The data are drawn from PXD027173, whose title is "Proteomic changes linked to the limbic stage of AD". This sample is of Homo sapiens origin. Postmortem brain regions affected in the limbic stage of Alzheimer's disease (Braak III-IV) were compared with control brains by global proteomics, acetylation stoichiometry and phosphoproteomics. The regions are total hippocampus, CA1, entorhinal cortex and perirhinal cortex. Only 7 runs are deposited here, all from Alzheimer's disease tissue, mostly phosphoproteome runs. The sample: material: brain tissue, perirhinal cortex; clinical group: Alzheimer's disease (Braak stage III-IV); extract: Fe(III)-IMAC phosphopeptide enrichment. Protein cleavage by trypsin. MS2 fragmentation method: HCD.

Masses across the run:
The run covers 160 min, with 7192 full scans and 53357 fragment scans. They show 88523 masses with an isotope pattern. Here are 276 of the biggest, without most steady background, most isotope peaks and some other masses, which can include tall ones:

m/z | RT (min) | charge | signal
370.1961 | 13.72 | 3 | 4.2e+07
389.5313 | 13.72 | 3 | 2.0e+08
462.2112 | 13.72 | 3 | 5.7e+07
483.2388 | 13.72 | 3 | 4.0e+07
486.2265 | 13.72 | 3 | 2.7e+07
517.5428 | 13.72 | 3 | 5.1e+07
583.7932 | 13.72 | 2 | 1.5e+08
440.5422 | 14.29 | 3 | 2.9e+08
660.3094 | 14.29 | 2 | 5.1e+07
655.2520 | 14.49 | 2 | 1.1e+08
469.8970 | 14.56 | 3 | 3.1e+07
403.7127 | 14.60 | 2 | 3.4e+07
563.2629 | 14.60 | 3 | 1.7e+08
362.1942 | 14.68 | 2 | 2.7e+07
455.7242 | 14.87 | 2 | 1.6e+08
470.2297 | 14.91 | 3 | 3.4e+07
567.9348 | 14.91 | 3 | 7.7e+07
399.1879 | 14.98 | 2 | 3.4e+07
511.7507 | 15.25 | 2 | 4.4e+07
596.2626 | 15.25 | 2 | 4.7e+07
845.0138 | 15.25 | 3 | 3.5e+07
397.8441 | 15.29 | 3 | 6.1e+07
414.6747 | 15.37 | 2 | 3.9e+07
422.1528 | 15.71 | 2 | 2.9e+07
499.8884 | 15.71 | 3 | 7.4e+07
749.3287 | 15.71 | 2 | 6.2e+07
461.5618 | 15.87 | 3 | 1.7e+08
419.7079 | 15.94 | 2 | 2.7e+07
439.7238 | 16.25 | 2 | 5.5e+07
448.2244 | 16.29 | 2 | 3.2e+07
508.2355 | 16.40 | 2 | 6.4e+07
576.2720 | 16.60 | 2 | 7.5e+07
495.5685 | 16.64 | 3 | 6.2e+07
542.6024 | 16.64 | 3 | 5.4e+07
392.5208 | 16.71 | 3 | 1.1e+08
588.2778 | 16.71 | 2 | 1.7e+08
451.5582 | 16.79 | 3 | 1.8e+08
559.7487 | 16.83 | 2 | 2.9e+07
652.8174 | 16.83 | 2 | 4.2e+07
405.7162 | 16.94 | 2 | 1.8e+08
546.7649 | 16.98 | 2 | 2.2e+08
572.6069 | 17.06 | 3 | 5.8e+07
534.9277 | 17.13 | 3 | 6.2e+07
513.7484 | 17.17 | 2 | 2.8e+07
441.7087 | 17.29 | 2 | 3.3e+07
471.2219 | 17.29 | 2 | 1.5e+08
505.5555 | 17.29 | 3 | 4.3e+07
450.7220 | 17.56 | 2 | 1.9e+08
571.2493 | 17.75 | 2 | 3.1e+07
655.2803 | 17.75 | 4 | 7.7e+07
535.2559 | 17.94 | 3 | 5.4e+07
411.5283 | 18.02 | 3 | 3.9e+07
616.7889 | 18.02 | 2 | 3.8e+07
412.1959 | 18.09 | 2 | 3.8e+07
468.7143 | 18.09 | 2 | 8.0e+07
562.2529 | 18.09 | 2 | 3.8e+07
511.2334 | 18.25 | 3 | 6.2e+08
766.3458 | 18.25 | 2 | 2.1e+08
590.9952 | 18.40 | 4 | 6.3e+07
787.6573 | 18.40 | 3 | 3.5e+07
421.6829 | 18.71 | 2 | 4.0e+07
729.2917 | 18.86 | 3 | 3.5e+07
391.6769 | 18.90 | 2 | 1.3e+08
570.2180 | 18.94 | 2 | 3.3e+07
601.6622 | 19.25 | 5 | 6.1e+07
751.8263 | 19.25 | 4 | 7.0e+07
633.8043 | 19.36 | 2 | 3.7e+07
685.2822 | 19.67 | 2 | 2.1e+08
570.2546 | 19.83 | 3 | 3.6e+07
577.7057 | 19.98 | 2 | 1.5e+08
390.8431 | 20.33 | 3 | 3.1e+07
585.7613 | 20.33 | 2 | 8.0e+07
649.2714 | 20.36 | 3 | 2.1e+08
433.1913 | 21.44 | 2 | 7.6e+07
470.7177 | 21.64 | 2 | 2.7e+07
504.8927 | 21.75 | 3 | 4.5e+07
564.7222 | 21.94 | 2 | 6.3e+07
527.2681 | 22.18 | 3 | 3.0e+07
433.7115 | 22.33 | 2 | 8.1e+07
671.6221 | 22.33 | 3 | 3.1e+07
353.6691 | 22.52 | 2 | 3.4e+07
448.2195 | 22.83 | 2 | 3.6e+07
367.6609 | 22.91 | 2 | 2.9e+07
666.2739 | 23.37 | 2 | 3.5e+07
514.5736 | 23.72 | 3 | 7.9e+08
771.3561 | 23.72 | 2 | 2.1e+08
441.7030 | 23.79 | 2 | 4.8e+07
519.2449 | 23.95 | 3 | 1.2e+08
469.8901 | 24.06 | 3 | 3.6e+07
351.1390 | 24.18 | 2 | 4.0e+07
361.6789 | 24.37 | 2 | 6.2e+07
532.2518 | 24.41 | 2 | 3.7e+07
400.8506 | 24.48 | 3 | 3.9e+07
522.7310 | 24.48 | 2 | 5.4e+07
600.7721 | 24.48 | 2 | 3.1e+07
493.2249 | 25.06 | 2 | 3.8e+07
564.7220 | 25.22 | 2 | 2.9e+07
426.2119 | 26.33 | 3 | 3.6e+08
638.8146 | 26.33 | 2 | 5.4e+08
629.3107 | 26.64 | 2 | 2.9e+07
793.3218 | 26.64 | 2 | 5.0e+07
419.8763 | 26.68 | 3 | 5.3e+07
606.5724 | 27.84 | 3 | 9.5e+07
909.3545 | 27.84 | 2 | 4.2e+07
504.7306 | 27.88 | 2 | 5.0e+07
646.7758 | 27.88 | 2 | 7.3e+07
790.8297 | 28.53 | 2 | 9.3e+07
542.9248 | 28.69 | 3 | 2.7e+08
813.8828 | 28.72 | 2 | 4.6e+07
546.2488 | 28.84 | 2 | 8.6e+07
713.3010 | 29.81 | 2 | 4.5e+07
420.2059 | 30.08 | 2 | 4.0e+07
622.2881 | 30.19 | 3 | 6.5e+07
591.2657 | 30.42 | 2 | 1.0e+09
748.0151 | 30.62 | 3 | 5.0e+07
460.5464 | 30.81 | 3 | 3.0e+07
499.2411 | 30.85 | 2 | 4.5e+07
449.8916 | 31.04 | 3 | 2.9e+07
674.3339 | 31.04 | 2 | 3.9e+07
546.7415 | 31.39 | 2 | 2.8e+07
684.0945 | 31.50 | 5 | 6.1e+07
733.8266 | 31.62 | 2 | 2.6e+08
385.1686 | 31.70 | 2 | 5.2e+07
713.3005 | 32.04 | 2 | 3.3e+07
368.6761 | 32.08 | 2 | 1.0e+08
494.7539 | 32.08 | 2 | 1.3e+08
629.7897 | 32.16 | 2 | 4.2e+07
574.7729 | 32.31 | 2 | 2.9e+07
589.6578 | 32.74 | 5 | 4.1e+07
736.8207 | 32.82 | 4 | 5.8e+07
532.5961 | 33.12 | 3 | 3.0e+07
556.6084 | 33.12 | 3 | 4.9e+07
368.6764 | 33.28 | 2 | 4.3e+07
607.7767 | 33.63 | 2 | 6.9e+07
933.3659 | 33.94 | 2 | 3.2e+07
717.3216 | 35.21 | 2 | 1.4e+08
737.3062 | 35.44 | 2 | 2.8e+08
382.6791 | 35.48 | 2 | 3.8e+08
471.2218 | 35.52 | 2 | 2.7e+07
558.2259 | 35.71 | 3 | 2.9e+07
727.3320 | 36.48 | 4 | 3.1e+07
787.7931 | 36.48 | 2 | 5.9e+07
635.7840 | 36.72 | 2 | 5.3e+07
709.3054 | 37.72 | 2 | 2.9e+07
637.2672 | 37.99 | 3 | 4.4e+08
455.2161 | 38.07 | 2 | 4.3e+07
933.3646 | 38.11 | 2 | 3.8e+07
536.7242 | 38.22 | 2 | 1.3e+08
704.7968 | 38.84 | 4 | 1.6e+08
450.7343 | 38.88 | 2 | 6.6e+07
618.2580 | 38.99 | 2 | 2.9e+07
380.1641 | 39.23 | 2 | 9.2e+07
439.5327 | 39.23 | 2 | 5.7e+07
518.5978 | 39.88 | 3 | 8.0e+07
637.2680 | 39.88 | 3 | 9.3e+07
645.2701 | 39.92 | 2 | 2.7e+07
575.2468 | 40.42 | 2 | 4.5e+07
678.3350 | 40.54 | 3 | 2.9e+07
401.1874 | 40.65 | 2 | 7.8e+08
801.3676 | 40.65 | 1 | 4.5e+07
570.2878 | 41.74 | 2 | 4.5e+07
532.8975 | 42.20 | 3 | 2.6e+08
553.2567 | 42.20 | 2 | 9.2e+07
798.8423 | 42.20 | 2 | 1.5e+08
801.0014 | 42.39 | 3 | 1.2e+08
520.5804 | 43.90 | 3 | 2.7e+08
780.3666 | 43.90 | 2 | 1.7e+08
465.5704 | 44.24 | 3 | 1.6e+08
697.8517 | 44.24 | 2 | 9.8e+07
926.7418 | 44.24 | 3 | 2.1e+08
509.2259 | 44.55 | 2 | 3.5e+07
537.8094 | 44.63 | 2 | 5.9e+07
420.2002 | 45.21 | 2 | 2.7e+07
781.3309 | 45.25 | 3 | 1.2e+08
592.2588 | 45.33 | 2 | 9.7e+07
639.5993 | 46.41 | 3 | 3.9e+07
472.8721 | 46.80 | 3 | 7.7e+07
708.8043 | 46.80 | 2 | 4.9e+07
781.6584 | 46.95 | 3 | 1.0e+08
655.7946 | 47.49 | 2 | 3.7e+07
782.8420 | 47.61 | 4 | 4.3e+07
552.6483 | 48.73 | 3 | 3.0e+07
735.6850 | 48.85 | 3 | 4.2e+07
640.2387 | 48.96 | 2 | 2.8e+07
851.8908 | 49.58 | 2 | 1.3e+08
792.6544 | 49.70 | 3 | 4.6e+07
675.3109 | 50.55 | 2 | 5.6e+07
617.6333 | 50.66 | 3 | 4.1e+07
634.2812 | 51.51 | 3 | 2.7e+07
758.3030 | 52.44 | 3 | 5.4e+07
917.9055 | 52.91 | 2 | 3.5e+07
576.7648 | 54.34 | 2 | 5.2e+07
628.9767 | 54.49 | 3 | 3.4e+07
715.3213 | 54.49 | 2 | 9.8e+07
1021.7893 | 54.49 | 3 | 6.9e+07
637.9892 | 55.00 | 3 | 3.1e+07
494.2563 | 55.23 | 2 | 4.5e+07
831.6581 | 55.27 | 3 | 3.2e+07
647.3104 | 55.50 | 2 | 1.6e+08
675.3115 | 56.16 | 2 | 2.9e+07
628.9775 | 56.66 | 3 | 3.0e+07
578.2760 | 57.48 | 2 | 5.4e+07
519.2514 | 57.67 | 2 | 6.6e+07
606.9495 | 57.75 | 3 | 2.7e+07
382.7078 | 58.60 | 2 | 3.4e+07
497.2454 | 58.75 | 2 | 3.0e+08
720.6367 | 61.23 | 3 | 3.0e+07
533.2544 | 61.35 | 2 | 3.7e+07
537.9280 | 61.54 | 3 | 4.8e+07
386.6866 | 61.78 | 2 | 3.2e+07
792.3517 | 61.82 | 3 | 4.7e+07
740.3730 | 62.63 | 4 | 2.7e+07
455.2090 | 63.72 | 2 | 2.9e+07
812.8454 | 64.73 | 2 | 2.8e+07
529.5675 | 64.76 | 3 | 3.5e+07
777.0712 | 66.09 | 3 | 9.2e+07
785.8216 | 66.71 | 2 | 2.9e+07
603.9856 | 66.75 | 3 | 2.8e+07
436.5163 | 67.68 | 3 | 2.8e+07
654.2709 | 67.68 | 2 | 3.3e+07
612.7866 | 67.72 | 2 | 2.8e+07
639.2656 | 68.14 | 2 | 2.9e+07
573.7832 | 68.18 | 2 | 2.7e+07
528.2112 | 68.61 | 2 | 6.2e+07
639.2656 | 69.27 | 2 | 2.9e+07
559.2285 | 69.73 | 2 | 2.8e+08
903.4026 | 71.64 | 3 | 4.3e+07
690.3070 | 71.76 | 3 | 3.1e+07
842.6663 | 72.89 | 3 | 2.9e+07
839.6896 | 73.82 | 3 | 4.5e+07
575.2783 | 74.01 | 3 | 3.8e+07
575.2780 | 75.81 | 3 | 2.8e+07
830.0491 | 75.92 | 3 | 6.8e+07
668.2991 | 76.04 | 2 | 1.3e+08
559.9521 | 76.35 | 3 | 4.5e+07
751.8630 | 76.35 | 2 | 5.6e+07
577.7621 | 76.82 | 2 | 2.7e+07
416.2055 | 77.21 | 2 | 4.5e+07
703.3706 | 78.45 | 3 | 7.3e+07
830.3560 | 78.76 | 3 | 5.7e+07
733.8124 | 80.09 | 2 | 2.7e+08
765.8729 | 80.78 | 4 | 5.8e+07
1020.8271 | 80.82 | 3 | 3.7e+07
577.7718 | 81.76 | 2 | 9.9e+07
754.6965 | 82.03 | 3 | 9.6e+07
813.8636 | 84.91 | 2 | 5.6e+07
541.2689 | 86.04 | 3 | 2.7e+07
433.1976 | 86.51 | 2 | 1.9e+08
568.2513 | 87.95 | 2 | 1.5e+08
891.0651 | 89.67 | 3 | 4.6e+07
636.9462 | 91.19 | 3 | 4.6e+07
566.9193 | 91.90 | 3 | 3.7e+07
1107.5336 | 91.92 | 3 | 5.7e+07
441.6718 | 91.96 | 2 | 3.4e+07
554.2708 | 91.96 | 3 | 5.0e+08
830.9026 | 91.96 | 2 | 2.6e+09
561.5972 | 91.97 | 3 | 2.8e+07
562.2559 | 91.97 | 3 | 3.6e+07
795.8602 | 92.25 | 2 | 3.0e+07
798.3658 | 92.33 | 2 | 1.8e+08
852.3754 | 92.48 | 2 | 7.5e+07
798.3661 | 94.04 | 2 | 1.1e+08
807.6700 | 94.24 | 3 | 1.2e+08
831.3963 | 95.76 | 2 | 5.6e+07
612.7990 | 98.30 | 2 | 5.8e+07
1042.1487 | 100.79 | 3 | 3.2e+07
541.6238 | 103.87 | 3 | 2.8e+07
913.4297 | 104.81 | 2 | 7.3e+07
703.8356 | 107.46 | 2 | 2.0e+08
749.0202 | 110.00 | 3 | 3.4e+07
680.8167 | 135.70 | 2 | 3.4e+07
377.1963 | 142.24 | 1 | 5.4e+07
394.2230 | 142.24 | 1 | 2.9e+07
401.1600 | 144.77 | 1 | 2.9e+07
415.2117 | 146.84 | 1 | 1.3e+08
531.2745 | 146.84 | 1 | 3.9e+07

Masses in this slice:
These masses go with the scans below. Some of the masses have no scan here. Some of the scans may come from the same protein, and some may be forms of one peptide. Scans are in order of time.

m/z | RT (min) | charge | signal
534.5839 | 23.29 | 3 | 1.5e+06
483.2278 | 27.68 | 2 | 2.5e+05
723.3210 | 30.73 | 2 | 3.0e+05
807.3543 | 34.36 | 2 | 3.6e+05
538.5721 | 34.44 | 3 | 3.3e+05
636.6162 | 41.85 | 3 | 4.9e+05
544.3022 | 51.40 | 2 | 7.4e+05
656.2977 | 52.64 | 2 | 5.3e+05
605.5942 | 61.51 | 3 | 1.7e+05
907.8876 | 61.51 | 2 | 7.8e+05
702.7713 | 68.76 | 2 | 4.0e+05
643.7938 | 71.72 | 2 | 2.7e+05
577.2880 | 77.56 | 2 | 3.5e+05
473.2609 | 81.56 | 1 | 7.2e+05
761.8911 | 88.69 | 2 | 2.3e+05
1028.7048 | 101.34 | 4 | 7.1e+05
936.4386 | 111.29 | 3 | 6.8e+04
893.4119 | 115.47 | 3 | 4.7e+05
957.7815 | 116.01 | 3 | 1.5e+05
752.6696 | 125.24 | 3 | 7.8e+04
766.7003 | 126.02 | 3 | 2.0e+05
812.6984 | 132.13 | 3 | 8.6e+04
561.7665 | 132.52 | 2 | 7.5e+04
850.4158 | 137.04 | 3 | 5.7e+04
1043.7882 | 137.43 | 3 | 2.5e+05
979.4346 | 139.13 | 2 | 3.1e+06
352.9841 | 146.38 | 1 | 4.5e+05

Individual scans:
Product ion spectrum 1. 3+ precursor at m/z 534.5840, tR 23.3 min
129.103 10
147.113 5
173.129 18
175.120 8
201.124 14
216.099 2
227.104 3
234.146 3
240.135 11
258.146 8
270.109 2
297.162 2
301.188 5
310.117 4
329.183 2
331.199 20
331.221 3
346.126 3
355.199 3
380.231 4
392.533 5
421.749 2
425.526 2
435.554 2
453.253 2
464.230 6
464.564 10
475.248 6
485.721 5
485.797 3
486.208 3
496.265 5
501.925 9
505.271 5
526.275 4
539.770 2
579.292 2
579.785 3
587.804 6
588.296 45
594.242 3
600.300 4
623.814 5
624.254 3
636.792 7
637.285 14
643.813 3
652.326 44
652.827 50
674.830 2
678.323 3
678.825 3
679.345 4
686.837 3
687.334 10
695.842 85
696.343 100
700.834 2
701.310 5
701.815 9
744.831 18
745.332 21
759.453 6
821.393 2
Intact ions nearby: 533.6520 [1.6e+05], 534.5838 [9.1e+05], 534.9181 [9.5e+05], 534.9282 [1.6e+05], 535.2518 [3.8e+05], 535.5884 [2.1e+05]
Labelled peaks: 175.12 -> y1 +R, 331.22 -> y2 +R, 637.29 -> y9++, 701.31 -> y11++ +GA, 744.83 -> y12++ +S, 201.12 -> b2 +IS, 258.15 -> b3 +G, 329.18 -> b4 +A, 821.39 -> y6-H3PO4, 475.25 -> y7-H3PO4++, 539.77 -> y8-H3PO4++, 588.30 -> y9-H3PO4++, 623.81 -> y10-H3PO4++, 652.33 -> y11-H3PO4++, 695.84 -> y12-H3PO4++, 240.14 -> b3-H2O, 173.13 -> a2, 301.19 -> a4, 501.93 -> precursor-H3PO4+++, 216.10 -> int. SGA, 227.10 -> int. PE, 355.20 -> int. PEK, 652.83 -> y11-H3PO4++ iso1, 696.34 -> y12-H3PO4++ iso1, 701.82 -> y11++ iso1, 745.33 -> y12++ iso1
Interpretation: ISGAPEKYES(+79.97)ERR
How sure: 0.99

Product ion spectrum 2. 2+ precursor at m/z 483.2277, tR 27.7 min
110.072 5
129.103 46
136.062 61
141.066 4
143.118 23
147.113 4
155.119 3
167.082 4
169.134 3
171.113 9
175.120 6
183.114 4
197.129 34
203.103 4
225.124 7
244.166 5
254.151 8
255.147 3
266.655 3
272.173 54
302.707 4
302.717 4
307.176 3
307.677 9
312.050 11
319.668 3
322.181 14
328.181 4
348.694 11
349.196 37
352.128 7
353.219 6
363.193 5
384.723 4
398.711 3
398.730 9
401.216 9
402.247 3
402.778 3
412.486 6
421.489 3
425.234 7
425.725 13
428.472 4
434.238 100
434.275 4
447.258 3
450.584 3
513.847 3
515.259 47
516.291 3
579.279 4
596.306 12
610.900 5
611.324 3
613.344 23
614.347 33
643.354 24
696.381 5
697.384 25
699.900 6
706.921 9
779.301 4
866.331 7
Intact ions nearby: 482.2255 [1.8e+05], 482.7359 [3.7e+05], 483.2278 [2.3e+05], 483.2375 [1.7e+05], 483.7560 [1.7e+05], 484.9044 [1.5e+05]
Labelled peaks: 175.12 -> y1 +R, 272.17 -> y2 +P, 401.22 -> y3 +E, 515.26 -> y4 +N, 643.35 -> y5 +K, 322.18 -> y5++, 255.15 -> y2-NH3, 225.12 -> b2-H3PO4, 353.22 -> b3-H3PO4, 596.31 -> b5-H3PO4, 434.24 -> precursor-H3PO4++
Interpretation: (+42.01)-S(+79.97)LKNEPR
How sure: 0.99

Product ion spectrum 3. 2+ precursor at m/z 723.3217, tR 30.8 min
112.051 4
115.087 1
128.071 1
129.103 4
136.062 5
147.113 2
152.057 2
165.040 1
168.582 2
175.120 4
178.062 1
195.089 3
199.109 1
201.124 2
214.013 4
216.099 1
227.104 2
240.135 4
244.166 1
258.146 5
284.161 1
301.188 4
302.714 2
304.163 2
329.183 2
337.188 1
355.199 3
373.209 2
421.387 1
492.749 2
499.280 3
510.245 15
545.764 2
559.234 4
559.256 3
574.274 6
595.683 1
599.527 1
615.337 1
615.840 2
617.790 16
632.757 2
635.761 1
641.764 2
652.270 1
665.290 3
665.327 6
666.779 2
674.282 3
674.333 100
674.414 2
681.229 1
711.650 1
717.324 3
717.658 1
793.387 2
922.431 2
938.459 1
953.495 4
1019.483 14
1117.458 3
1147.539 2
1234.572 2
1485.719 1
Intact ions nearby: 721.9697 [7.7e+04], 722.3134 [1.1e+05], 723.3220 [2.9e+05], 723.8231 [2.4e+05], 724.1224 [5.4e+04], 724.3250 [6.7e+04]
Compared with scan 1, the neutral mass is about 156.10 Da lighter. The peaks in common include scan 1's b2, b3, b4 and y1. Moved by the same mass, divided by the ion's charge: that scan's y9++ to 559.23 (y8++ here), y12++ to 666.78 (y11++ here).
Labelled peaks: 175.12 -> y1 +R, 304.16 -> y2 +E, 1117.46 -> y8, 559.23 -> y8++, 666.78 -> y11++ +SGA, 201.12 -> b2 +IS, 258.15 -> b3 +G, 329.18 -> b4 +A, 665.29 -> y5-H3PO4, 793.39 -> y6-H3PO4, 922.43 -> y7-H3PO4, 1019.48 -> y8-H3PO4, 510.25 -> y8-H3PO4++, 545.76 -> y9-H3PO4++, 1147.54 -> y10-H3PO4, 574.27 -> y10-H3PO4++, 1234.57 -> y11-H3PO4, 617.79 -> y11-H3PO4++, 240.14 -> b3-H2O, 301.19 -> a4, 674.33 -> precursor-H3PO4++, 199.11 -> int. PE-CO, 216.10 -> int. SGA, 227.10 -> int. PE, 337.19 -> int. PEK-H2O, 355.20 -> int. PEK
Interpretation: ISGAPEKYES(+79.97)ER
How sure: 0.65
Lower-ranked matches: anything else, 0.35

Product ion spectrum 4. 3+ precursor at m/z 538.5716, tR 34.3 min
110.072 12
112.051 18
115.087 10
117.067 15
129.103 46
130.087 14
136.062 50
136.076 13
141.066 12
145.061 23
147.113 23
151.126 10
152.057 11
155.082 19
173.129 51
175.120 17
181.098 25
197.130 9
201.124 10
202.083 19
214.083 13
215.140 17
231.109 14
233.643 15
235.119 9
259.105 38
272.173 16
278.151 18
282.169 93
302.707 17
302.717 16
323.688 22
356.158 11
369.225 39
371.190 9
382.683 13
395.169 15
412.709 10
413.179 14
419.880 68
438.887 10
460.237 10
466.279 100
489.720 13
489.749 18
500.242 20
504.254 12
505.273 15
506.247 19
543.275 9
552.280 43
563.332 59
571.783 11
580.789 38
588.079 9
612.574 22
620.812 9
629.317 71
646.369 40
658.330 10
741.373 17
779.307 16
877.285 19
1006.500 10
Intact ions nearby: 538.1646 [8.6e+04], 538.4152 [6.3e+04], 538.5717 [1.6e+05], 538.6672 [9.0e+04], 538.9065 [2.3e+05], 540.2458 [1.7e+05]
Labelled peaks: 175.12 -> y1 +R, 272.17 -> y2 +P, 369.23 -> y3 +P, 466.28 -> y4 +P, 233.64 -> y4++, 563.33 -> y5 +P, 282.17 -> y5++, 145.06 -> b2 +SG, 202.08 -> b3 +G, 259.11 -> b4 +G, 356.16 -> b5 +P, 413.18 -> b6 +G, 646.37 -> y6-H3PO4, 323.69 -> y6-H3PO4++, 460.24 -> y9-H3PO4++, 1006.50 -> y10-H3PO4, 552.28 -> y11-H3PO4++, 580.79 -> y12-H3PO4++, 629.32 -> y13-H3PO4++, 395.17 -> b6-H2O, 117.07 -> a2, 231.11 -> a4, 155.08 -> int. GP
Interpretation: SGGGPGPSGSET(+79.97)PPPPR
How sure: 0.98

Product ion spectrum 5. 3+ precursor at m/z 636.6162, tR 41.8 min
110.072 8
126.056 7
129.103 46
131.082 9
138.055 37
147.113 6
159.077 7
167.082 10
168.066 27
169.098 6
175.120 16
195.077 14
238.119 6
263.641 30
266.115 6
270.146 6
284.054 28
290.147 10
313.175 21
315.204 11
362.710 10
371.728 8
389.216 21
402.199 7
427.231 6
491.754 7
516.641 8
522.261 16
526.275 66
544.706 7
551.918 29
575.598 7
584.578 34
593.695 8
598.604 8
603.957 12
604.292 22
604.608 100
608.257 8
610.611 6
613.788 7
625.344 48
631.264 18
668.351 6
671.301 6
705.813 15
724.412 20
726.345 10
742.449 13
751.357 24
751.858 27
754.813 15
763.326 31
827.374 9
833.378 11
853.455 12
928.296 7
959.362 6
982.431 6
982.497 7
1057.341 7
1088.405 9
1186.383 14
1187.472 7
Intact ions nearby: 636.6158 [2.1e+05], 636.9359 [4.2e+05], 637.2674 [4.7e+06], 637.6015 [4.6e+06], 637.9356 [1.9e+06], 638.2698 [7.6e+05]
Labelled peaks: 147.11 -> y1 +K, 742.45 -> y6, 371.73 -> y6++, 751.36 -> y13++, 129.10 -> y1-H2O, 238.12 -> b3-H3PO4, 603.96 -> precursor-H3PO4+++, 604.29 -> precursor-H3PO4+++ iso1, 751.86 -> y13++ iso1
Interpretation: AS(+79.97)PAPDDTDDTPQELKK
How sure: 0.80
Lower-ranked matches: ASPAPDDTDDT(+79.97)PQELKK, 0.05; anything else, 0.15

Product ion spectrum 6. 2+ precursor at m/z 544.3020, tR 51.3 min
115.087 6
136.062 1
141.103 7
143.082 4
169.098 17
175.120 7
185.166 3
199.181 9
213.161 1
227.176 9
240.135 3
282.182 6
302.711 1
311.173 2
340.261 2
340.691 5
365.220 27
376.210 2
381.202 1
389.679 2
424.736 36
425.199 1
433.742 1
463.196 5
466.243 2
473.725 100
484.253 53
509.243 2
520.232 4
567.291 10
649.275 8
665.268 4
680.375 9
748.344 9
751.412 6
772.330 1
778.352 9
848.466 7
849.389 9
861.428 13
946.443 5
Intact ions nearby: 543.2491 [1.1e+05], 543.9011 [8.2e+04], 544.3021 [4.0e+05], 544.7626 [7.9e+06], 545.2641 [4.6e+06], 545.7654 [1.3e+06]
Labelled peaks: none made
Interpretation: unidentified

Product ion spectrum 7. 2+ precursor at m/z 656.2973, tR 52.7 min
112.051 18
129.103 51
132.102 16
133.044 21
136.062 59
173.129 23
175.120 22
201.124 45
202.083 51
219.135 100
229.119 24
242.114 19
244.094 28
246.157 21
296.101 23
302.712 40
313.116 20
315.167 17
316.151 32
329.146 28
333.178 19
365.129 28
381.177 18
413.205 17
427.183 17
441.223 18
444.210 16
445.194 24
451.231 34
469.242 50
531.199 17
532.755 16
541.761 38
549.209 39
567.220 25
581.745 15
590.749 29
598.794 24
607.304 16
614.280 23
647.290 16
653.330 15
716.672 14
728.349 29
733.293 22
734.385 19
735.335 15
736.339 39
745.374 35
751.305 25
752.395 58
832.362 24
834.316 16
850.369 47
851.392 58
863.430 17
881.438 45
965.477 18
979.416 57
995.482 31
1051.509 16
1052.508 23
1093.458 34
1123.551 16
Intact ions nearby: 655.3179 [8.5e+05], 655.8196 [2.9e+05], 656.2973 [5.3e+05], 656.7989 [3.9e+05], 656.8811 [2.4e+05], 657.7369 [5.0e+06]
Labelled peaks: 132.10 -> y1 +I, 219.14 -> y2 +S, 333.18 -> y3 +N, 745.37 -> y7, 296.10 -> b2 +KS(+79.97), 567.22 -> b5 +PSS, 751.31 -> b7 +PS, 850.37 -> b8 +V, 979.42 -> b9 +E, 1093.46 -> b10 +N, 590.75 -> b11++ +S, 201.12 -> y2-H2O, 315.17 -> y3-H2O, 316.15 -> y3-NH3, 444.21 -> y4-H2O, 445.19 -> y4-NH3, 728.35 -> y7-NH3, 469.24 -> b5-H3PO4, 549.21 -> b5-H2O, 653.33 -> b7-H3PO4, 733.29 -> b7-H2O, 752.40 -> b8-H3PO4, 832.36 -> b8-H2O, 881.44 -> b9-H3PO4, 441.22 -> b9-H3PO4++, 995.48 -> b10-H3PO4, 541.76 -> b11-H3PO4++, 581.75 -> b11-H2O++, 607.30 -> precursor-H3PO4++, 647.29 -> precursor-H2O++, 202.08 -> int. NS, 229.12 -> int. VE, 244.09 -> int. EN, 413.21 -> int. PSVE, 614.28 -> int. PSVENS
Interpretation: KS(+79.97)PSSPSVENSI
How sure: 0.90

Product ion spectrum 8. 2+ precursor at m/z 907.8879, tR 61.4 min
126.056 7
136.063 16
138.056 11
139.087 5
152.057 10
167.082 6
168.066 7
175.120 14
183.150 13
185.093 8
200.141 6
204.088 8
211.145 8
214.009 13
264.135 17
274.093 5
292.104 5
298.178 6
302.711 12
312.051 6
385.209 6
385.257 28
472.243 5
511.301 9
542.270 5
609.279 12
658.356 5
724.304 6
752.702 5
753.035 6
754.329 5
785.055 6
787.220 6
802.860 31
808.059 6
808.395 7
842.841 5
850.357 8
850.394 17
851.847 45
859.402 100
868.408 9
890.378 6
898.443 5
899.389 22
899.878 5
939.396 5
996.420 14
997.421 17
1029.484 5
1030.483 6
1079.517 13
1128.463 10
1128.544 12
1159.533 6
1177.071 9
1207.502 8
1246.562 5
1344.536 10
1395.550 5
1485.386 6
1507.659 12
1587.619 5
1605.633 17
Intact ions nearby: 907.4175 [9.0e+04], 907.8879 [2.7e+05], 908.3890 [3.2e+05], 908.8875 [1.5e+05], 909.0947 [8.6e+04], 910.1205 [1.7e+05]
Labelled peaks: 175.12 -> y1 +R, 385.26 -> y3 +PL, 609.28 -> y5 +GS(+79.97), 724.30 -> y6 +D, 939.40 -> y8 +SQ, 996.42 -> y9 +G, 211.15 -> b2 +LP, 298.18 -> b3 +S, 385.21 -> b4 +S, 472.24 -> b5 +S, 511.30 -> y5-H3PO4, 898.44 -> y9-H3PO4, 1029.48 -> y10-H3PO4, 1587.62 -> y15-NH3, 842.84 -> y16-NH3++, 183.15 -> a2, 997.42 -> y9 iso1
Interpretation: LPSSSSEMGSQDGS(+79.97)PLR
How sure: 0.99

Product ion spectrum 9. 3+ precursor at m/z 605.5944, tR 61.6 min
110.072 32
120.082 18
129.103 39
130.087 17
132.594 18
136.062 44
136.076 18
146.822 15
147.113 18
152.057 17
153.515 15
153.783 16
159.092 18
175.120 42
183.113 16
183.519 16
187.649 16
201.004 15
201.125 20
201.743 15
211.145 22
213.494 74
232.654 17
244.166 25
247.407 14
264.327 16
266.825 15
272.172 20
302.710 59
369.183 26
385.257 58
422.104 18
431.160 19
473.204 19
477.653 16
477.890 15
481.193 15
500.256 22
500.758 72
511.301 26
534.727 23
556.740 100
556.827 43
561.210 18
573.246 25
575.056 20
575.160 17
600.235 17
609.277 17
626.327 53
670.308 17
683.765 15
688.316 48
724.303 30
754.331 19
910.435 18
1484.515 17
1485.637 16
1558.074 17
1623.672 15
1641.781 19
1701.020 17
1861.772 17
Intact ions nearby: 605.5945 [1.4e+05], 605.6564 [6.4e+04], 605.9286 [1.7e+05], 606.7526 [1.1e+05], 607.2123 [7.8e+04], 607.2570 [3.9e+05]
The same neutral mass as scan 8, in a different charge state and at about the same time. Recurring here: that scan's b2, y1, y3, y5 and y6.
Labelled peaks: 175.12 -> y1 +R, 385.26 -> y3 +PL, 609.28 -> y5 +GS(+79.97), 724.30 -> y6 +D, 211.15 -> b2 +LP, 688.32 -> b7, 511.30 -> y5-H3PO4, 626.33 -> y6-H3PO4, 670.31 -> b7-H2O
Interpretation: LPSSSSEMGSQDGS(+79.97)PLR
How sure: 0.90

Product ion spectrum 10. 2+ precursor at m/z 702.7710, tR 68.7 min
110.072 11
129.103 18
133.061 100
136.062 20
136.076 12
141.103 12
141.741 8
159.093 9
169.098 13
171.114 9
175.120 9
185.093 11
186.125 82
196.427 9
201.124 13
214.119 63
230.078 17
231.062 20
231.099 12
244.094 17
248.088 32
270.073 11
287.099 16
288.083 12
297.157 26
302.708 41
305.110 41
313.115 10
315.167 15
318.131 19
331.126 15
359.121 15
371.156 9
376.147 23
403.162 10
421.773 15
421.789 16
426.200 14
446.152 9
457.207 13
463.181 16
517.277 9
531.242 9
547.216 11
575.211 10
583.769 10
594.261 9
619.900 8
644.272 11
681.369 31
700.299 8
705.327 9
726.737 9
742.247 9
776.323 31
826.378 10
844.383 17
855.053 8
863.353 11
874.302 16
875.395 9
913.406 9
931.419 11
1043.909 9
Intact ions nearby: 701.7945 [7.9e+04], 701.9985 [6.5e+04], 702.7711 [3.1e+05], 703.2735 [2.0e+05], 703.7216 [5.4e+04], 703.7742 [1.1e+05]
Labelled peaks: 133.06 -> y1 +N, 248.09 -> y2 +D, 305.11 -> y3 +G, 376.15 -> y4 +A, 463.18 -> y5 +S, 874.30 -> y8 +PS(+79.97)F, 214.12 -> b2 +NV, 315.17 -> b3 +T, 531.24 -> b5 +ES, 230.08 -> y2-H2O, 231.06 -> y2-NH3, 287.10 -> y3-H2O, 288.08 -> y3-NH3, 359.12 -> y4-NH3, 446.15 -> y5-NH3, 776.32 -> y8-H3PO4, 863.35 -> y9-H3PO4, 297.16 -> b3-H2O, 426.20 -> b4-H2O, 844.38 -> b8-H3PO4, 931.42 -> b9-H3PO4, 186.13 -> a2, 185.09 -> int. SP, 201.12 -> int. VT, 231.10 -> int. TE, 244.09 -> int. AGD, 318.13 -> int. TES, 331.13 -> int. SAGD
Interpretation: NVTESPS(+79.97)FSAGDN
How sure: 0.95

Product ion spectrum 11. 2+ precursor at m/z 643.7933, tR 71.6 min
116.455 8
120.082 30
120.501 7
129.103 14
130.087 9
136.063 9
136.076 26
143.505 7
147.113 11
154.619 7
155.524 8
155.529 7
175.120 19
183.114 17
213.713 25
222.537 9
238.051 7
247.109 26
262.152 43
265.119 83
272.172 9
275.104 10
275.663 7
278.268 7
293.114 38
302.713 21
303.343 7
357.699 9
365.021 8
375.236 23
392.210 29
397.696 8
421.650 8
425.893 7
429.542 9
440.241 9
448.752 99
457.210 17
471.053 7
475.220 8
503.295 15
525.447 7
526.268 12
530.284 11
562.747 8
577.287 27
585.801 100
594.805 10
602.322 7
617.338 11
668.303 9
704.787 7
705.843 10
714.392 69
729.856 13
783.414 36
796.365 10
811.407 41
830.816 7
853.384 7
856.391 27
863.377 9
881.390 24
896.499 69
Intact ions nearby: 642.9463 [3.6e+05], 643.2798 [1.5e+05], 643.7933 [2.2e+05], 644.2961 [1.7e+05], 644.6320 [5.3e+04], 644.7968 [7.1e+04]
Labelled peaks: 175.12 -> y1 +R, 262.15 -> y2 +S, 375.24 -> y3 +L, 503.30 -> y4 +Q, 617.34 -> y5 +N, 714.39 -> y6 +P, 357.70 -> y6++, 881.39 -> y7 +S(+79.97), 293.11 -> b2 +EY, 783.41 -> y7-H3PO4, 863.38 -> y7-H2O, 392.21 -> y7-H3PO4++, 896.50 -> y8-H3PO4, 448.75 -> y8-H3PO4++, 530.28 -> y9-H3PO4++, 275.10 -> b2-H2O, 475.22 -> b4-H3PO4, 265.12 -> a2, 594.81 -> precursor-H3PO4++, 136.08 -> immonium Y
Interpretation: EYLS(+79.97)PNQLSR
How sure: 0.99

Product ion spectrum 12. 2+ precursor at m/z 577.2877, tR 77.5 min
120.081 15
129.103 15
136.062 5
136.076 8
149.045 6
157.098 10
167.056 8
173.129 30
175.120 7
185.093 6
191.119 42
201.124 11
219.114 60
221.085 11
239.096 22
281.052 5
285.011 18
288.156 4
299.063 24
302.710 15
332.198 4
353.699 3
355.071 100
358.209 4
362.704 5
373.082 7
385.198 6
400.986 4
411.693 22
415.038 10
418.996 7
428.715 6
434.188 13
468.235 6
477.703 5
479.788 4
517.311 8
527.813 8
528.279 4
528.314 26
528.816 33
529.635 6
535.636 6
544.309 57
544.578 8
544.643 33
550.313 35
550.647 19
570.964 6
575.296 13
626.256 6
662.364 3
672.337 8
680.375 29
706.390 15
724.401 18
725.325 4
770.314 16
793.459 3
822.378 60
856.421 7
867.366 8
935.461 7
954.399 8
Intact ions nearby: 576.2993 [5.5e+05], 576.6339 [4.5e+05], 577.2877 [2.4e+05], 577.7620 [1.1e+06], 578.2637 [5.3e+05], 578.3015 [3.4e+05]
Labelled peaks: 358.21 -> y3 +PNK, 626.26 -> y5 +TS(+79.97), 725.33 -> y6 +V, 822.38 -> y7 +P, 411.69 -> y7++, 935.46 -> y8 +L, 468.24 -> y8++, 219.11 -> b2 +AF, 332.20 -> b3 +L, 528.31 -> b5 +PV, 129.10 -> y1-H2O, 528.28 -> y5-H3PO4, 724.40 -> y7-H3PO4, 362.70 -> y7-H3PO4++, 191.12 -> a2, 120.08 -> immonium F
Interpretation: AFLPVTS(+79.97)PNK
How sure: 0.80
Lower-ranked matches: AFLPVT(+79.97)SPNK, 0.15

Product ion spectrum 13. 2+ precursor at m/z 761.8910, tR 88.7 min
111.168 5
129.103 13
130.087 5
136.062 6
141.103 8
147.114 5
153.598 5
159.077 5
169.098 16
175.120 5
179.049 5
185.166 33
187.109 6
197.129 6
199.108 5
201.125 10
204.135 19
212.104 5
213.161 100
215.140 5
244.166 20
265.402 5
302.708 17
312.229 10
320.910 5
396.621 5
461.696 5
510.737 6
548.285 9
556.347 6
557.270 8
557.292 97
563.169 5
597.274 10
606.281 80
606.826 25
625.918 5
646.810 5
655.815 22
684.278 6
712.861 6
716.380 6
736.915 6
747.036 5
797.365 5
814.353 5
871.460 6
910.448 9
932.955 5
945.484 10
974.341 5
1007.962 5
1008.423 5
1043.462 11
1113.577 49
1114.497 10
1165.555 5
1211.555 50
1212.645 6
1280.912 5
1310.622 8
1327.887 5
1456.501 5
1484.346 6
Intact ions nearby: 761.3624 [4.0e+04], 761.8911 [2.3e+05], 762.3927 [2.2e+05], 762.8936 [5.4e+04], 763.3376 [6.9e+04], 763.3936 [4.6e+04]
Labelled peaks: 147.11 -> y1 +K, 204.14 -> y2 +G, 814.35 -> y7, 1043.46 -> y9 +TQ, 1114.50 -> y10 +A, 1211.56 -> y11 +P, 606.28 -> y11++, 1310.62 -> y12 +V, 655.82 -> y12++, 213.16 -> b2 +LV, 312.23 -> b3 +V, 129.10 -> y1-H2O, 130.09 -> y1-NH3, 187.11 -> y2-NH3, 556.35 -> y6-H3PO4, 716.38 -> y7-H3PO4, 945.48 -> y9-H3PO4, 1113.58 -> y11-H3PO4, 557.29 -> y11-H3PO4++, 597.27 -> y11-H2O++, 1212.65 -> y12-H3PO4, 606.83 -> y12-H3PO4++, 646.81 -> y12-H2O++, 185.17 -> a2, 141.10 -> int. PA-CO, 169.10 -> int. PA, 197.13 -> int. VP
Interpretation: LVVPATQC(+57.02)GS(+79.97)LIGK
How sure: 0.99

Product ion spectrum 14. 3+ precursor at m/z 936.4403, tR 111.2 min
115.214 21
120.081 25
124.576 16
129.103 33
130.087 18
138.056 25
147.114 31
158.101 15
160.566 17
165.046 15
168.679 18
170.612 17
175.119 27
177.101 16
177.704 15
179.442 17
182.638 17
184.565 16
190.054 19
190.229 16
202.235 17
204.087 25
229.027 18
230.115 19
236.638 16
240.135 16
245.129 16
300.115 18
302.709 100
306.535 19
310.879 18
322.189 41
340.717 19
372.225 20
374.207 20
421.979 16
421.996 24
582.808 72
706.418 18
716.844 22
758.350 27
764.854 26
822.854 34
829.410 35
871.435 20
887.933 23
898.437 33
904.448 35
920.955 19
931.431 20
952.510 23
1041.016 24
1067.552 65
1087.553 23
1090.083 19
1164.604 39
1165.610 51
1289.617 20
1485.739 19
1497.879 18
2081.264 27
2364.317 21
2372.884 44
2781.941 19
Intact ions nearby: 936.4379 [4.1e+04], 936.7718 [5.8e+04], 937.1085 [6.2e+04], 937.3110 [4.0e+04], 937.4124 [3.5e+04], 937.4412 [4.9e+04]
Labelled peaks: 175.12 -> y1 +R, 322.19 -> y2 +F, 758.35 -> y6, 871.44 -> y7 +L, 1067.55 -> y9 +PV, 1164.60 -> y10 +P, 582.81 -> y10++, 129.10 -> b2++ +KK, 372.23 -> b3 +N(+0.98), 716.84 -> y13-H2O++, 120.08 -> immonium F, 1165.61 -> y10 iso1
Interpretation: KKN(+0.98)VT(+79.97)ESPSFSAGDNPPVLFSSDFR
How sure: 0.35
Lower-ranked matches: KKNVTES(+79.97)PSFSAGDNPPVLFSSDFR via the M+1 peak, 0.25; KKNVT(+79.97)ESPSFSAGDN(+0.98)PPVLFSSDFR, 0.15; KKNVTESPSFS(+79.97)AGDNPPVLFSSDFR via the M+1 peak, 0.05; anything else, 0.20

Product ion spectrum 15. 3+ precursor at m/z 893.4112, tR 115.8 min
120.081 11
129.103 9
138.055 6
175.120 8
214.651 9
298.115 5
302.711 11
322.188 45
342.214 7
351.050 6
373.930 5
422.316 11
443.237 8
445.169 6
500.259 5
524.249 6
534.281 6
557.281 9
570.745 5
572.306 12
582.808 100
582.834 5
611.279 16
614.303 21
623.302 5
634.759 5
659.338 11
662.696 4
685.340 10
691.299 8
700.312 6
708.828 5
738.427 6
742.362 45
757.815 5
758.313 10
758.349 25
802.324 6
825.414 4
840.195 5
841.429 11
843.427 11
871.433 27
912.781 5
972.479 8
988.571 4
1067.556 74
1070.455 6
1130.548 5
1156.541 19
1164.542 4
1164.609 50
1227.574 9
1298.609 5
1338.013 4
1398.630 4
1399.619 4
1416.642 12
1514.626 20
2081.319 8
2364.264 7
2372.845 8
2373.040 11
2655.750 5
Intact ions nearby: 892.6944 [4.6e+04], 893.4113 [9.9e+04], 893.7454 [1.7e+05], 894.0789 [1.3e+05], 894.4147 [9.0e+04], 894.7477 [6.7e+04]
Labelled peaks: 175.12 -> y1 +R, 322.19 -> y2 +F, 524.25 -> y4 +SD, 611.28 -> y5 +S, 758.35 -> y6 +F, 871.43 -> y7 +L, 1067.56 -> y9 +PV, 534.28 -> y9++, 1164.61 -> y10 +P, 582.81 -> y10++, 342.21 -> b3 +KNV, 572.31 -> b5 +TE, 659.34 -> b6 +S, 843.43 -> b8 +PS, 1514.63 -> b14, 757.82 -> b14++, 825.41 -> b8-H2O, 972.48 -> b9-H2O, 1130.55 -> b11-H3PO4, 1416.64 -> b14-H3PO4, 708.83 -> b14-H3PO4++, 120.08 -> immonium F
Interpretation: KNVTESPSFS(+79.97)AGDNPPVLFSSDFR
How sure: 0.50
Lower-ranked matches: KNVTESPS(+79.97)FSAGDNPPVLFSSDFR, 0.40; KNVTES(+79.97)PSFSAGDNPPVLFSSDFR, 0.10

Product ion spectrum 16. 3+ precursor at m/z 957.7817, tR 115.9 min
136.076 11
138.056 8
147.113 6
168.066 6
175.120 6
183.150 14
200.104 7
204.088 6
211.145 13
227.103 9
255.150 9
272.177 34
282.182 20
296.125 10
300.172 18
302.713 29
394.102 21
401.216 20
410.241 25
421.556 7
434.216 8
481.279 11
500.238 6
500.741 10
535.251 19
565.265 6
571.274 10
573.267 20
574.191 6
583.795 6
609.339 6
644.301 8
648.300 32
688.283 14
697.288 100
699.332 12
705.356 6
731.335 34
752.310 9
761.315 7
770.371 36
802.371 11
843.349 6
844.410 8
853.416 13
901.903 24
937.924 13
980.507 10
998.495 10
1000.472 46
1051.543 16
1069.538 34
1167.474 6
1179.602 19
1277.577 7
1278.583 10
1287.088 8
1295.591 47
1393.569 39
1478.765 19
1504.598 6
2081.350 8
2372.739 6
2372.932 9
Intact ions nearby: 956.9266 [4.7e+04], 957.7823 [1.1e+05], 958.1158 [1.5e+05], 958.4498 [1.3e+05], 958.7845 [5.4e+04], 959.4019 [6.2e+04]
Labelled peaks: 175.12 -> y1 +R, 272.18 -> y2 +P, 401.22 -> y3 +E, 573.27 -> y5 +GD, 644.30 -> y6 +A, 731.34 -> y7 +S, 802.37 -> y8 +A, 1000.47 -> y10 +PT, 500.74 -> y10++, 1167.47 -> y11 +S(+79.97), 1393.57 -> y13 +PE, 697.29 -> y13++, 761.32 -> y14++ +Q, 901.90 -> y17++ +PLA, 300.17 -> b2 +WI, 998.50 -> b9, 1069.54 -> b10 +A, 1478.77 -> b14, 535.25 -> y11-H3PO4++, 1295.59 -> y13-H3PO4, 648.30 -> y13-H3PO4++, 688.28 -> y13-H2O++, 1504.60 -> y14-NH3, 752.31 -> y14-H2O++, 1277.58 -> y25-H2O++, 183.15 -> int. IP-CO, 200.10 -> int. AQ, 211.15 -> int. IP, 227.10 -> int. PE, 282.18 -> int. APL, 394.10 -> int. PES(+79.97), 410.24 -> int. QAPL, 500.24 -> int. PLSSD, 571.27 -> int. PLSSDA
Interpretation: WIPLSSDAQAPLAQPES(+79.97)PTASAGDEPR
How sure: 0.99

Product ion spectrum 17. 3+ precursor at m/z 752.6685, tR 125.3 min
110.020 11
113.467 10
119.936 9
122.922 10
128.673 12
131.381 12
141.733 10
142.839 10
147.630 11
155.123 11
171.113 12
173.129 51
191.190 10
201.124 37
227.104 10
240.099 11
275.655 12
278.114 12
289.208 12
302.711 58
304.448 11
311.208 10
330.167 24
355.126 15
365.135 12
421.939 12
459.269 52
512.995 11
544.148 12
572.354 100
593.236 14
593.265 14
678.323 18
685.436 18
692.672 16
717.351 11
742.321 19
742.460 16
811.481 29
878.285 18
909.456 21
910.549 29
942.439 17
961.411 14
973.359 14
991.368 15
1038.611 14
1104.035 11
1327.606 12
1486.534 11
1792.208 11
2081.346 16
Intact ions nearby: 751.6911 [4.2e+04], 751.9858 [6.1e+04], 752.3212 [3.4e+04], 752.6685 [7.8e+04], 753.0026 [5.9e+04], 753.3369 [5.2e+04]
Labelled peaks: 459.27 -> y4, 572.35 -> y5 +I, 685.44 -> y6 +I, 742.46 -> y7 +G, 909.46 -> y8 +S(+79.97), 942.44 -> y16++, 878.29 -> b7, 991.37 -> b8 +L, 811.48 -> y8-H3PO4, 910.55 -> y9-H3PO4, 1038.61 -> y10-H3PO4, 355.13 -> b3-H2O, 973.36 -> b8-H2O
Interpretation: ENEM(+15.99)DENLEQVS(+79.97)GIIGNLR
How sure: 0.99

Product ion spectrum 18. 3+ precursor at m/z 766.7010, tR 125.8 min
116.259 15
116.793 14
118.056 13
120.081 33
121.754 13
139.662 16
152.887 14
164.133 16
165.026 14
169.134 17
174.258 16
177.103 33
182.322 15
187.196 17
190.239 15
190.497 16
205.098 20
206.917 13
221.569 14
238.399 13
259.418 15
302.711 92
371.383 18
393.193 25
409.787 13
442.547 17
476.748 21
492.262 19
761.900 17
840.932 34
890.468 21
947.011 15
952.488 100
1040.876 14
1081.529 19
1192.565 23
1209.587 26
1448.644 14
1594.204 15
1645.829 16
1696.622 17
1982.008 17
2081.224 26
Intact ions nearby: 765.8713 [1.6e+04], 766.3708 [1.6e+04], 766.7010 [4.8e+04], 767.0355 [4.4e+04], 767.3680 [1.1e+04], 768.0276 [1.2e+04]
Labelled peaks: 952.49 -> y8, 476.75 -> y8++, 1081.53 -> y9 +E, 1209.59 -> y10 +Q, 761.90 -> y13++ +SLI, 840.93 -> y15++ +AS, 890.47 -> y16++ +V, 205.10 -> b2 +GF, 1192.57 -> y10-NH3, 177.10 -> a2, 120.08 -> immonium F
Interpretation: GFS(+79.97)FVASSLIQEPSQQDLHK
How sure: 0.90

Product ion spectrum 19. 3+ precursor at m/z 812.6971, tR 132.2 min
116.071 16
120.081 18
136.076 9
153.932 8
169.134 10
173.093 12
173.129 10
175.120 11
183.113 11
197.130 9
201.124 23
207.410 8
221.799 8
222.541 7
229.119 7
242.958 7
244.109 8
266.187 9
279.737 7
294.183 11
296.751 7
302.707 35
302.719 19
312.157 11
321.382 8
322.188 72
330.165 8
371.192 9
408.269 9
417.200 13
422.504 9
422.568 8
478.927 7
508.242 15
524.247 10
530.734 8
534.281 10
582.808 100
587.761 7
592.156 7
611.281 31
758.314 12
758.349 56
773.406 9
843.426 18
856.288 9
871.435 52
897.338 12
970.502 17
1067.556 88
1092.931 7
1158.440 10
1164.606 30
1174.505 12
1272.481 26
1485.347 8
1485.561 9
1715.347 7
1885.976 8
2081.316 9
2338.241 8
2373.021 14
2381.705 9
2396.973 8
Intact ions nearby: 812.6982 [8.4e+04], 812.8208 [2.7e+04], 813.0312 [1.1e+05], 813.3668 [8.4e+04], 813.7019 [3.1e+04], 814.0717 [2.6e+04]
Labelled peaks: 175.12 -> y1 +R, 322.19 -> y2 +F, 524.25 -> y4 +SD, 611.28 -> y5 +S, 758.35 -> y6 +F, 871.44 -> y7 +L, 970.50 -> y8 +V, 1067.56 -> y9 +P, 534.28 -> y9++, 1164.61 -> y10 +P, 582.81 -> y10++, 201.12 -> b2 +VT, 330.17 -> b3 +E, 417.20 -> b4 +S, 1158.44 -> b11, 1272.48 -> b12 +N, 183.11 -> b2-H2O, 312.16 -> b3-H2O, 897.34 -> b8-H2O, 1174.51 -> b12-H3PO4, 173.13 -> a2, 169.13 -> int. PV-CO, 197.13 -> int. PV, 294.18 -> int. PPV, 120.08 -> immonium F
Interpretation: VTESPS(+79.97)FSAGDNPPVLFSSDFR
How sure: 0.65
Lower-ranked matches: VTESPSFS(+79.97)AGDNPPVLFSSDFR, 0.25; VTES(+79.97)PSFSAGDNPPVLFSSDFR, 0.05

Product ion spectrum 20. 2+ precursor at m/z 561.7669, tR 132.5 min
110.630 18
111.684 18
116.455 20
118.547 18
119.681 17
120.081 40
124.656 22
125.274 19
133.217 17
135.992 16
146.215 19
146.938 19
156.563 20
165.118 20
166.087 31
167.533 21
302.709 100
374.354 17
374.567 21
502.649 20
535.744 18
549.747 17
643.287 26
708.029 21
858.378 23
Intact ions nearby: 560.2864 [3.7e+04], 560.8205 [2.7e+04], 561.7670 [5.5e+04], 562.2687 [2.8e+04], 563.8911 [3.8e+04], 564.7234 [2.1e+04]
Labelled peaks: 166.09 -> y1 +F, 643.29 -> b6, 858.38 -> b8 +SQ, 120.08 -> immonium F
Interpretation: APS(+79.97)PPLSQVF
How sure: 0.45
Lower-ranked matches: APSPPLS(+79.97)QVF, 0.10; anything else, 0.45

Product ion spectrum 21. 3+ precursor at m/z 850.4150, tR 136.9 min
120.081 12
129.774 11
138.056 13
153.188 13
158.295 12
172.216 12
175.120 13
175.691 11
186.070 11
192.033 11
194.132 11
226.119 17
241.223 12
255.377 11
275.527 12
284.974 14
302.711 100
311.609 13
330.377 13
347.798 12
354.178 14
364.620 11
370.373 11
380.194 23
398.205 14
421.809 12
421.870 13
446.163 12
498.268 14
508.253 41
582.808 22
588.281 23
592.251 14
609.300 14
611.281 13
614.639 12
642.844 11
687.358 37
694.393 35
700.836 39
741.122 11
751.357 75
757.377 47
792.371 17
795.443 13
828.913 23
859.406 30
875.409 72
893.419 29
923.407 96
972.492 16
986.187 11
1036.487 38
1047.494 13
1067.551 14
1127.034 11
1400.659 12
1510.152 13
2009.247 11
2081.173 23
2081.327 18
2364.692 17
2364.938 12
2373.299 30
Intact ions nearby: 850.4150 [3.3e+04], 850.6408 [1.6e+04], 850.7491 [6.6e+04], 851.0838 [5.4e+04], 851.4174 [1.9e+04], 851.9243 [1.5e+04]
Labelled peaks: 175.12 -> y1 +R, 751.36 -> y6, 923.41 -> y8 +GD, 1036.49 -> y9 +L, 828.91 -> y15++, 588.28 -> b5, 792.37 -> b7 +GF, 893.42 -> b8 +T, 1047.49 -> b10 +PG, 1400.66 -> b13 +PQQ, 687.36 -> y6-CH4SO, 859.41 -> y8-CH4SO, 972.49 -> y9-CH4SO, 694.39 -> b7-H3PO4, 795.44 -> b8-H3PO4, 875.41 -> b8-H2O, 354.18 -> int. PQQ, 380.19 -> int. PGPQ, 508.25 -> int. PGPQQ, 120.08 -> immonium F
Interpretation: IPS(+79.97)PIGFTPGPQQLLGDPFQGM(+15.99)R
How sure: 0.85
Lower-ranked matches: PIS(+79.97)PIGFTPGPQQLLGDPFQGM(+15.99)R, 0.05

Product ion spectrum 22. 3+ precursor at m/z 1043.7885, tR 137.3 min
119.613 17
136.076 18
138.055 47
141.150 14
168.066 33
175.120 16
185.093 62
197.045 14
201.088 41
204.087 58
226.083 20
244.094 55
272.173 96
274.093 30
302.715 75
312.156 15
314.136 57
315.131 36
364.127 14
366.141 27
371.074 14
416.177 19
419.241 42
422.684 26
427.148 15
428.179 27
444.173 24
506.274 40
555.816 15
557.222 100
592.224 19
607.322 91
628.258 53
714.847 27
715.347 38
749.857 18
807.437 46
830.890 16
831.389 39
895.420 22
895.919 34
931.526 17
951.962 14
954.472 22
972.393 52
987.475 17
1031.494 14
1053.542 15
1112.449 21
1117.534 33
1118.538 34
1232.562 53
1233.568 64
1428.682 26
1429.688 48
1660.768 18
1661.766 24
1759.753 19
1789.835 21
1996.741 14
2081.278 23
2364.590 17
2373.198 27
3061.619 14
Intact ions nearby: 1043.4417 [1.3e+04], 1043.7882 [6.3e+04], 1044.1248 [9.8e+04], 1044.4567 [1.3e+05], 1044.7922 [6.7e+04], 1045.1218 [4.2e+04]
Labelled peaks: 175.12 -> y1 +R, 272.17 -> y2 +P, 419.24 -> y3 +F, 506.27 -> y4 +S, 607.32 -> y5 +T, 807.44 -> y7 +SI, 954.47 -> y8 +M(+15.99), 1117.53 -> y9 +Y, 1232.56 -> y10 +D, 1428.68 -> y12 +PV, 714.85 -> y12++, 185.09 -> b2 +(+42.01)-AA, 314.14 -> b3 +E, 428.18 -> b4 +N, 557.22 -> b5 +E, 628.26 -> b6 +A, 972.39 -> b9 +SQE, 1053.54 -> y9-CH4SO, 1660.77 -> y14-H3PO4, 830.89 -> y14-H3PO4++, 1112.45 -> b11-H2O, 201.09 -> int. AE, 226.08 -> int. EN-H2O, 244.09 -> int. EN, 312.16 -> int. PVD, 315.13 -> int. AEN, 364.13 -> int. S(+79.97)PV, 416.18 -> int. EASQ, 444.17 -> int. AENE, 136.08 -> immonium Y, 715.35 -> y12++ iso1, 1118.54 -> y9 iso1, 1233.57 -> y10 iso1, 1661.77 -> y14-H3PO4 iso1
Interpretation: (+42.01)-AAENEASQESALGAYS(+79.97)PVDYM(+15.99)SITSFPR
How sure: 0.98

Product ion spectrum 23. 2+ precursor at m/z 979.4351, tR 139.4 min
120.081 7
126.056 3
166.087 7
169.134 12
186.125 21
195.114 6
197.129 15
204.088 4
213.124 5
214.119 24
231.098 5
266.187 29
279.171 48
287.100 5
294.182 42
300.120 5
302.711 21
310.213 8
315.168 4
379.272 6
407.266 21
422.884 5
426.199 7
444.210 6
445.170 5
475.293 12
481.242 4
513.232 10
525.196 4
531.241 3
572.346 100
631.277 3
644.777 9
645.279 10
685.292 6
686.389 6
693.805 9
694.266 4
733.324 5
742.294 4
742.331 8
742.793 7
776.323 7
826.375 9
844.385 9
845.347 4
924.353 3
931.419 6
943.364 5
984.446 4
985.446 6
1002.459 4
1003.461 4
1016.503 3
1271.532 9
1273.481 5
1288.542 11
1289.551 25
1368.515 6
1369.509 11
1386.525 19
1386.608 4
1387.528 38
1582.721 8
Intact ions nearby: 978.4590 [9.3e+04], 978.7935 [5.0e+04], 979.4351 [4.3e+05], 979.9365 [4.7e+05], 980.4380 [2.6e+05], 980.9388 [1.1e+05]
Compared with scan 10, the neutral mass is about 553.33 Da heavier. Recurring here: scan 10's b2, b3 and b5. Shifted by that mass: scan 10's y1 to 686.39 (y6 here), y5 to 1016.50 (y10 here).
Labelled peaks: 166.09 -> y1 +F, 279.17 -> y2 +L, 475.29 -> y4 +PV, 572.35 -> y5 +P, 686.39 -> y6 +N, 1016.50 -> y10, 214.12 -> b2 +NV, 315.17 -> b3 +T, 444.21 -> b4 +E, 531.24 -> b5 +S, 1386.53 -> b13, 426.20 -> b4-H2O, 513.23 -> b5-H2O, 844.39 -> b8-H3PO4, 924.35 -> b8-H2O, 931.42 -> b9-H3PO4, 1002.46 -> b10-H3PO4, 1288.54 -> b13-H3PO4, 1368.52 -> b13-H2O, 1369.51 -> b13-NH3, 186.13 -> a2, 169.13 -> int. PV-CO, 195.11 -> int. PP, 197.13 -> int. PV, 231.10 -> int. TE, 287.10 -> int. GDN, 294.18 -> int. PPV, 310.21 -> int. PVL, 407.27 -> int. PPVL, 120.08 -> immonium F, 1003.46 -> b10-H3PO4 iso1
Interpretation: NVTESPS(+79.97)FSAGDNPPVLF
How sure: 0.65
Lower-ranked matches: NVTES(+79.97)PSFSAGDNPPVLF, 0.30

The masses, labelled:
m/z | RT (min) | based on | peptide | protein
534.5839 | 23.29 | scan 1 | ISGAPEKYES(+79.97)ERR | MAG
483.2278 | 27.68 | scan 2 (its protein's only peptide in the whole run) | (+42.01)-S(+79.97)LKNEPR | PLD1 (rests on one peptide)
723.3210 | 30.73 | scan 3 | ISGAPEKYES(+79.97)ER (uncertain) | MAG, if the peptide is right
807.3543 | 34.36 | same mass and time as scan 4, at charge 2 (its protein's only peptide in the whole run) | SGGGPGPSGSET(+79.97)PPPPR | ITPKB (rests on one peptide)
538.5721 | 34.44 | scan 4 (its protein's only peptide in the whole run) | SGGGPGPSGSET(+79.97)PPPPR | ITPKB (rests on one peptide)
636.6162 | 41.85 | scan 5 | AS(+79.97)PAPDDTDDTPQELKK (site uncertain) | CNK3/IPCEF1 (or a close relative)
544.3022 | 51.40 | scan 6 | unknown | -
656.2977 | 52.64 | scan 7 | KS(+79.97)PSSPSVENSI | CNK3/IPCEF1 (or a close relative)
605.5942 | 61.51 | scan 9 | LPSSSSEMGSQDGS(+79.97)PLR | GGT7
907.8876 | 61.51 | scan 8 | LPSSSSEMGSQDGS(+79.97)PLR | GGT7
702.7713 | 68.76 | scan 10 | NVTESPS(+79.97)FSAGDN | MAG
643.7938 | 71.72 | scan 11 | EYLS(+79.97)PNQLSR | RPS6KA2
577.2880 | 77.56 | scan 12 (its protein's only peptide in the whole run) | AFLPVTS(+79.97)PNK (site uncertain) | CD83 (rests on one peptide)
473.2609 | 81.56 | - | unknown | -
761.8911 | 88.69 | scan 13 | LVVPATQC(+57.02)GS(+79.97)LIGK | PCBP1
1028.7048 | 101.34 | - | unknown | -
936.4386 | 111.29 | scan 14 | KKN(+0.98)VT(+79.97)ESPSFSAGDNPPVLFSSDFR (only a guess) | MAG, if the peptide is right
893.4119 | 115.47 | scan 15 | KNVTESPSFS(+79.97)AGDNPPVLFSSDFR (site uncertain) | MAG
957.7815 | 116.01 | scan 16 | WIPLSSDAQAPLAQPES(+79.97)PTASAGDEPR | OTUD7B
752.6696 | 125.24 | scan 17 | ENEM(+15.99)DENLEQVS(+79.97)GIIGNLR | SNAP25
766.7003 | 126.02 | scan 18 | GFS(+79.97)FVASSLIQEPSQQDLHK | RPS6KA2
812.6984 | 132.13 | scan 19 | VTESPS(+79.97)FSAGDNPPVLFSSDFR (site uncertain) | MAG
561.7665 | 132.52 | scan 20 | APS(+79.97)PPLSQVF (only a guess) | EIF4ENIF1, if the peptide is right
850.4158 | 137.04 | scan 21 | IPS(+79.97)PIGFTPGPQQLLGDPFQGM(+15.99)R | EIF4ENIF1
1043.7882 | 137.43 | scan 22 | (+42.01)-AAENEASQESALGAYS(+79.97)PVDYM(+15.99)SITSFPR | GGT7
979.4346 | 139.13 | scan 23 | NVTESPS(+79.97)FSAGDNPPVLF (site uncertain) | MAG
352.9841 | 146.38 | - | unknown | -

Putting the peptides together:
- Scans 1, 10, 15, 19 and 23: 5 peptides of Myelin-associated glycoprotein (MAG, P20916). These scans cover residues 540-576 of its 626 residues. Scans 3 and 14 may belong here too.
- Scans 5 and 7: 2 peptides of CNK3/IPCEF1 fusion protein (CNK3/IPCEF1, G9CGD6). These scans cover residues 872-899 of its 899 residues. Each could also come from a close relative.
- Scans 8, 9 and 22: 2 peptides of Glutathione hydrolase 7 (GGT7, Q9UJ14). These scans cover residues 2-29 and 70-86 of its 662 residues.
- Scans 11 and 18: 2 peptides of Ribosomal protein S6 kinase alpha-2 (RPS6KA2, Q15349). These scans cover residues 375-394 and 676-685 of its 733 residues.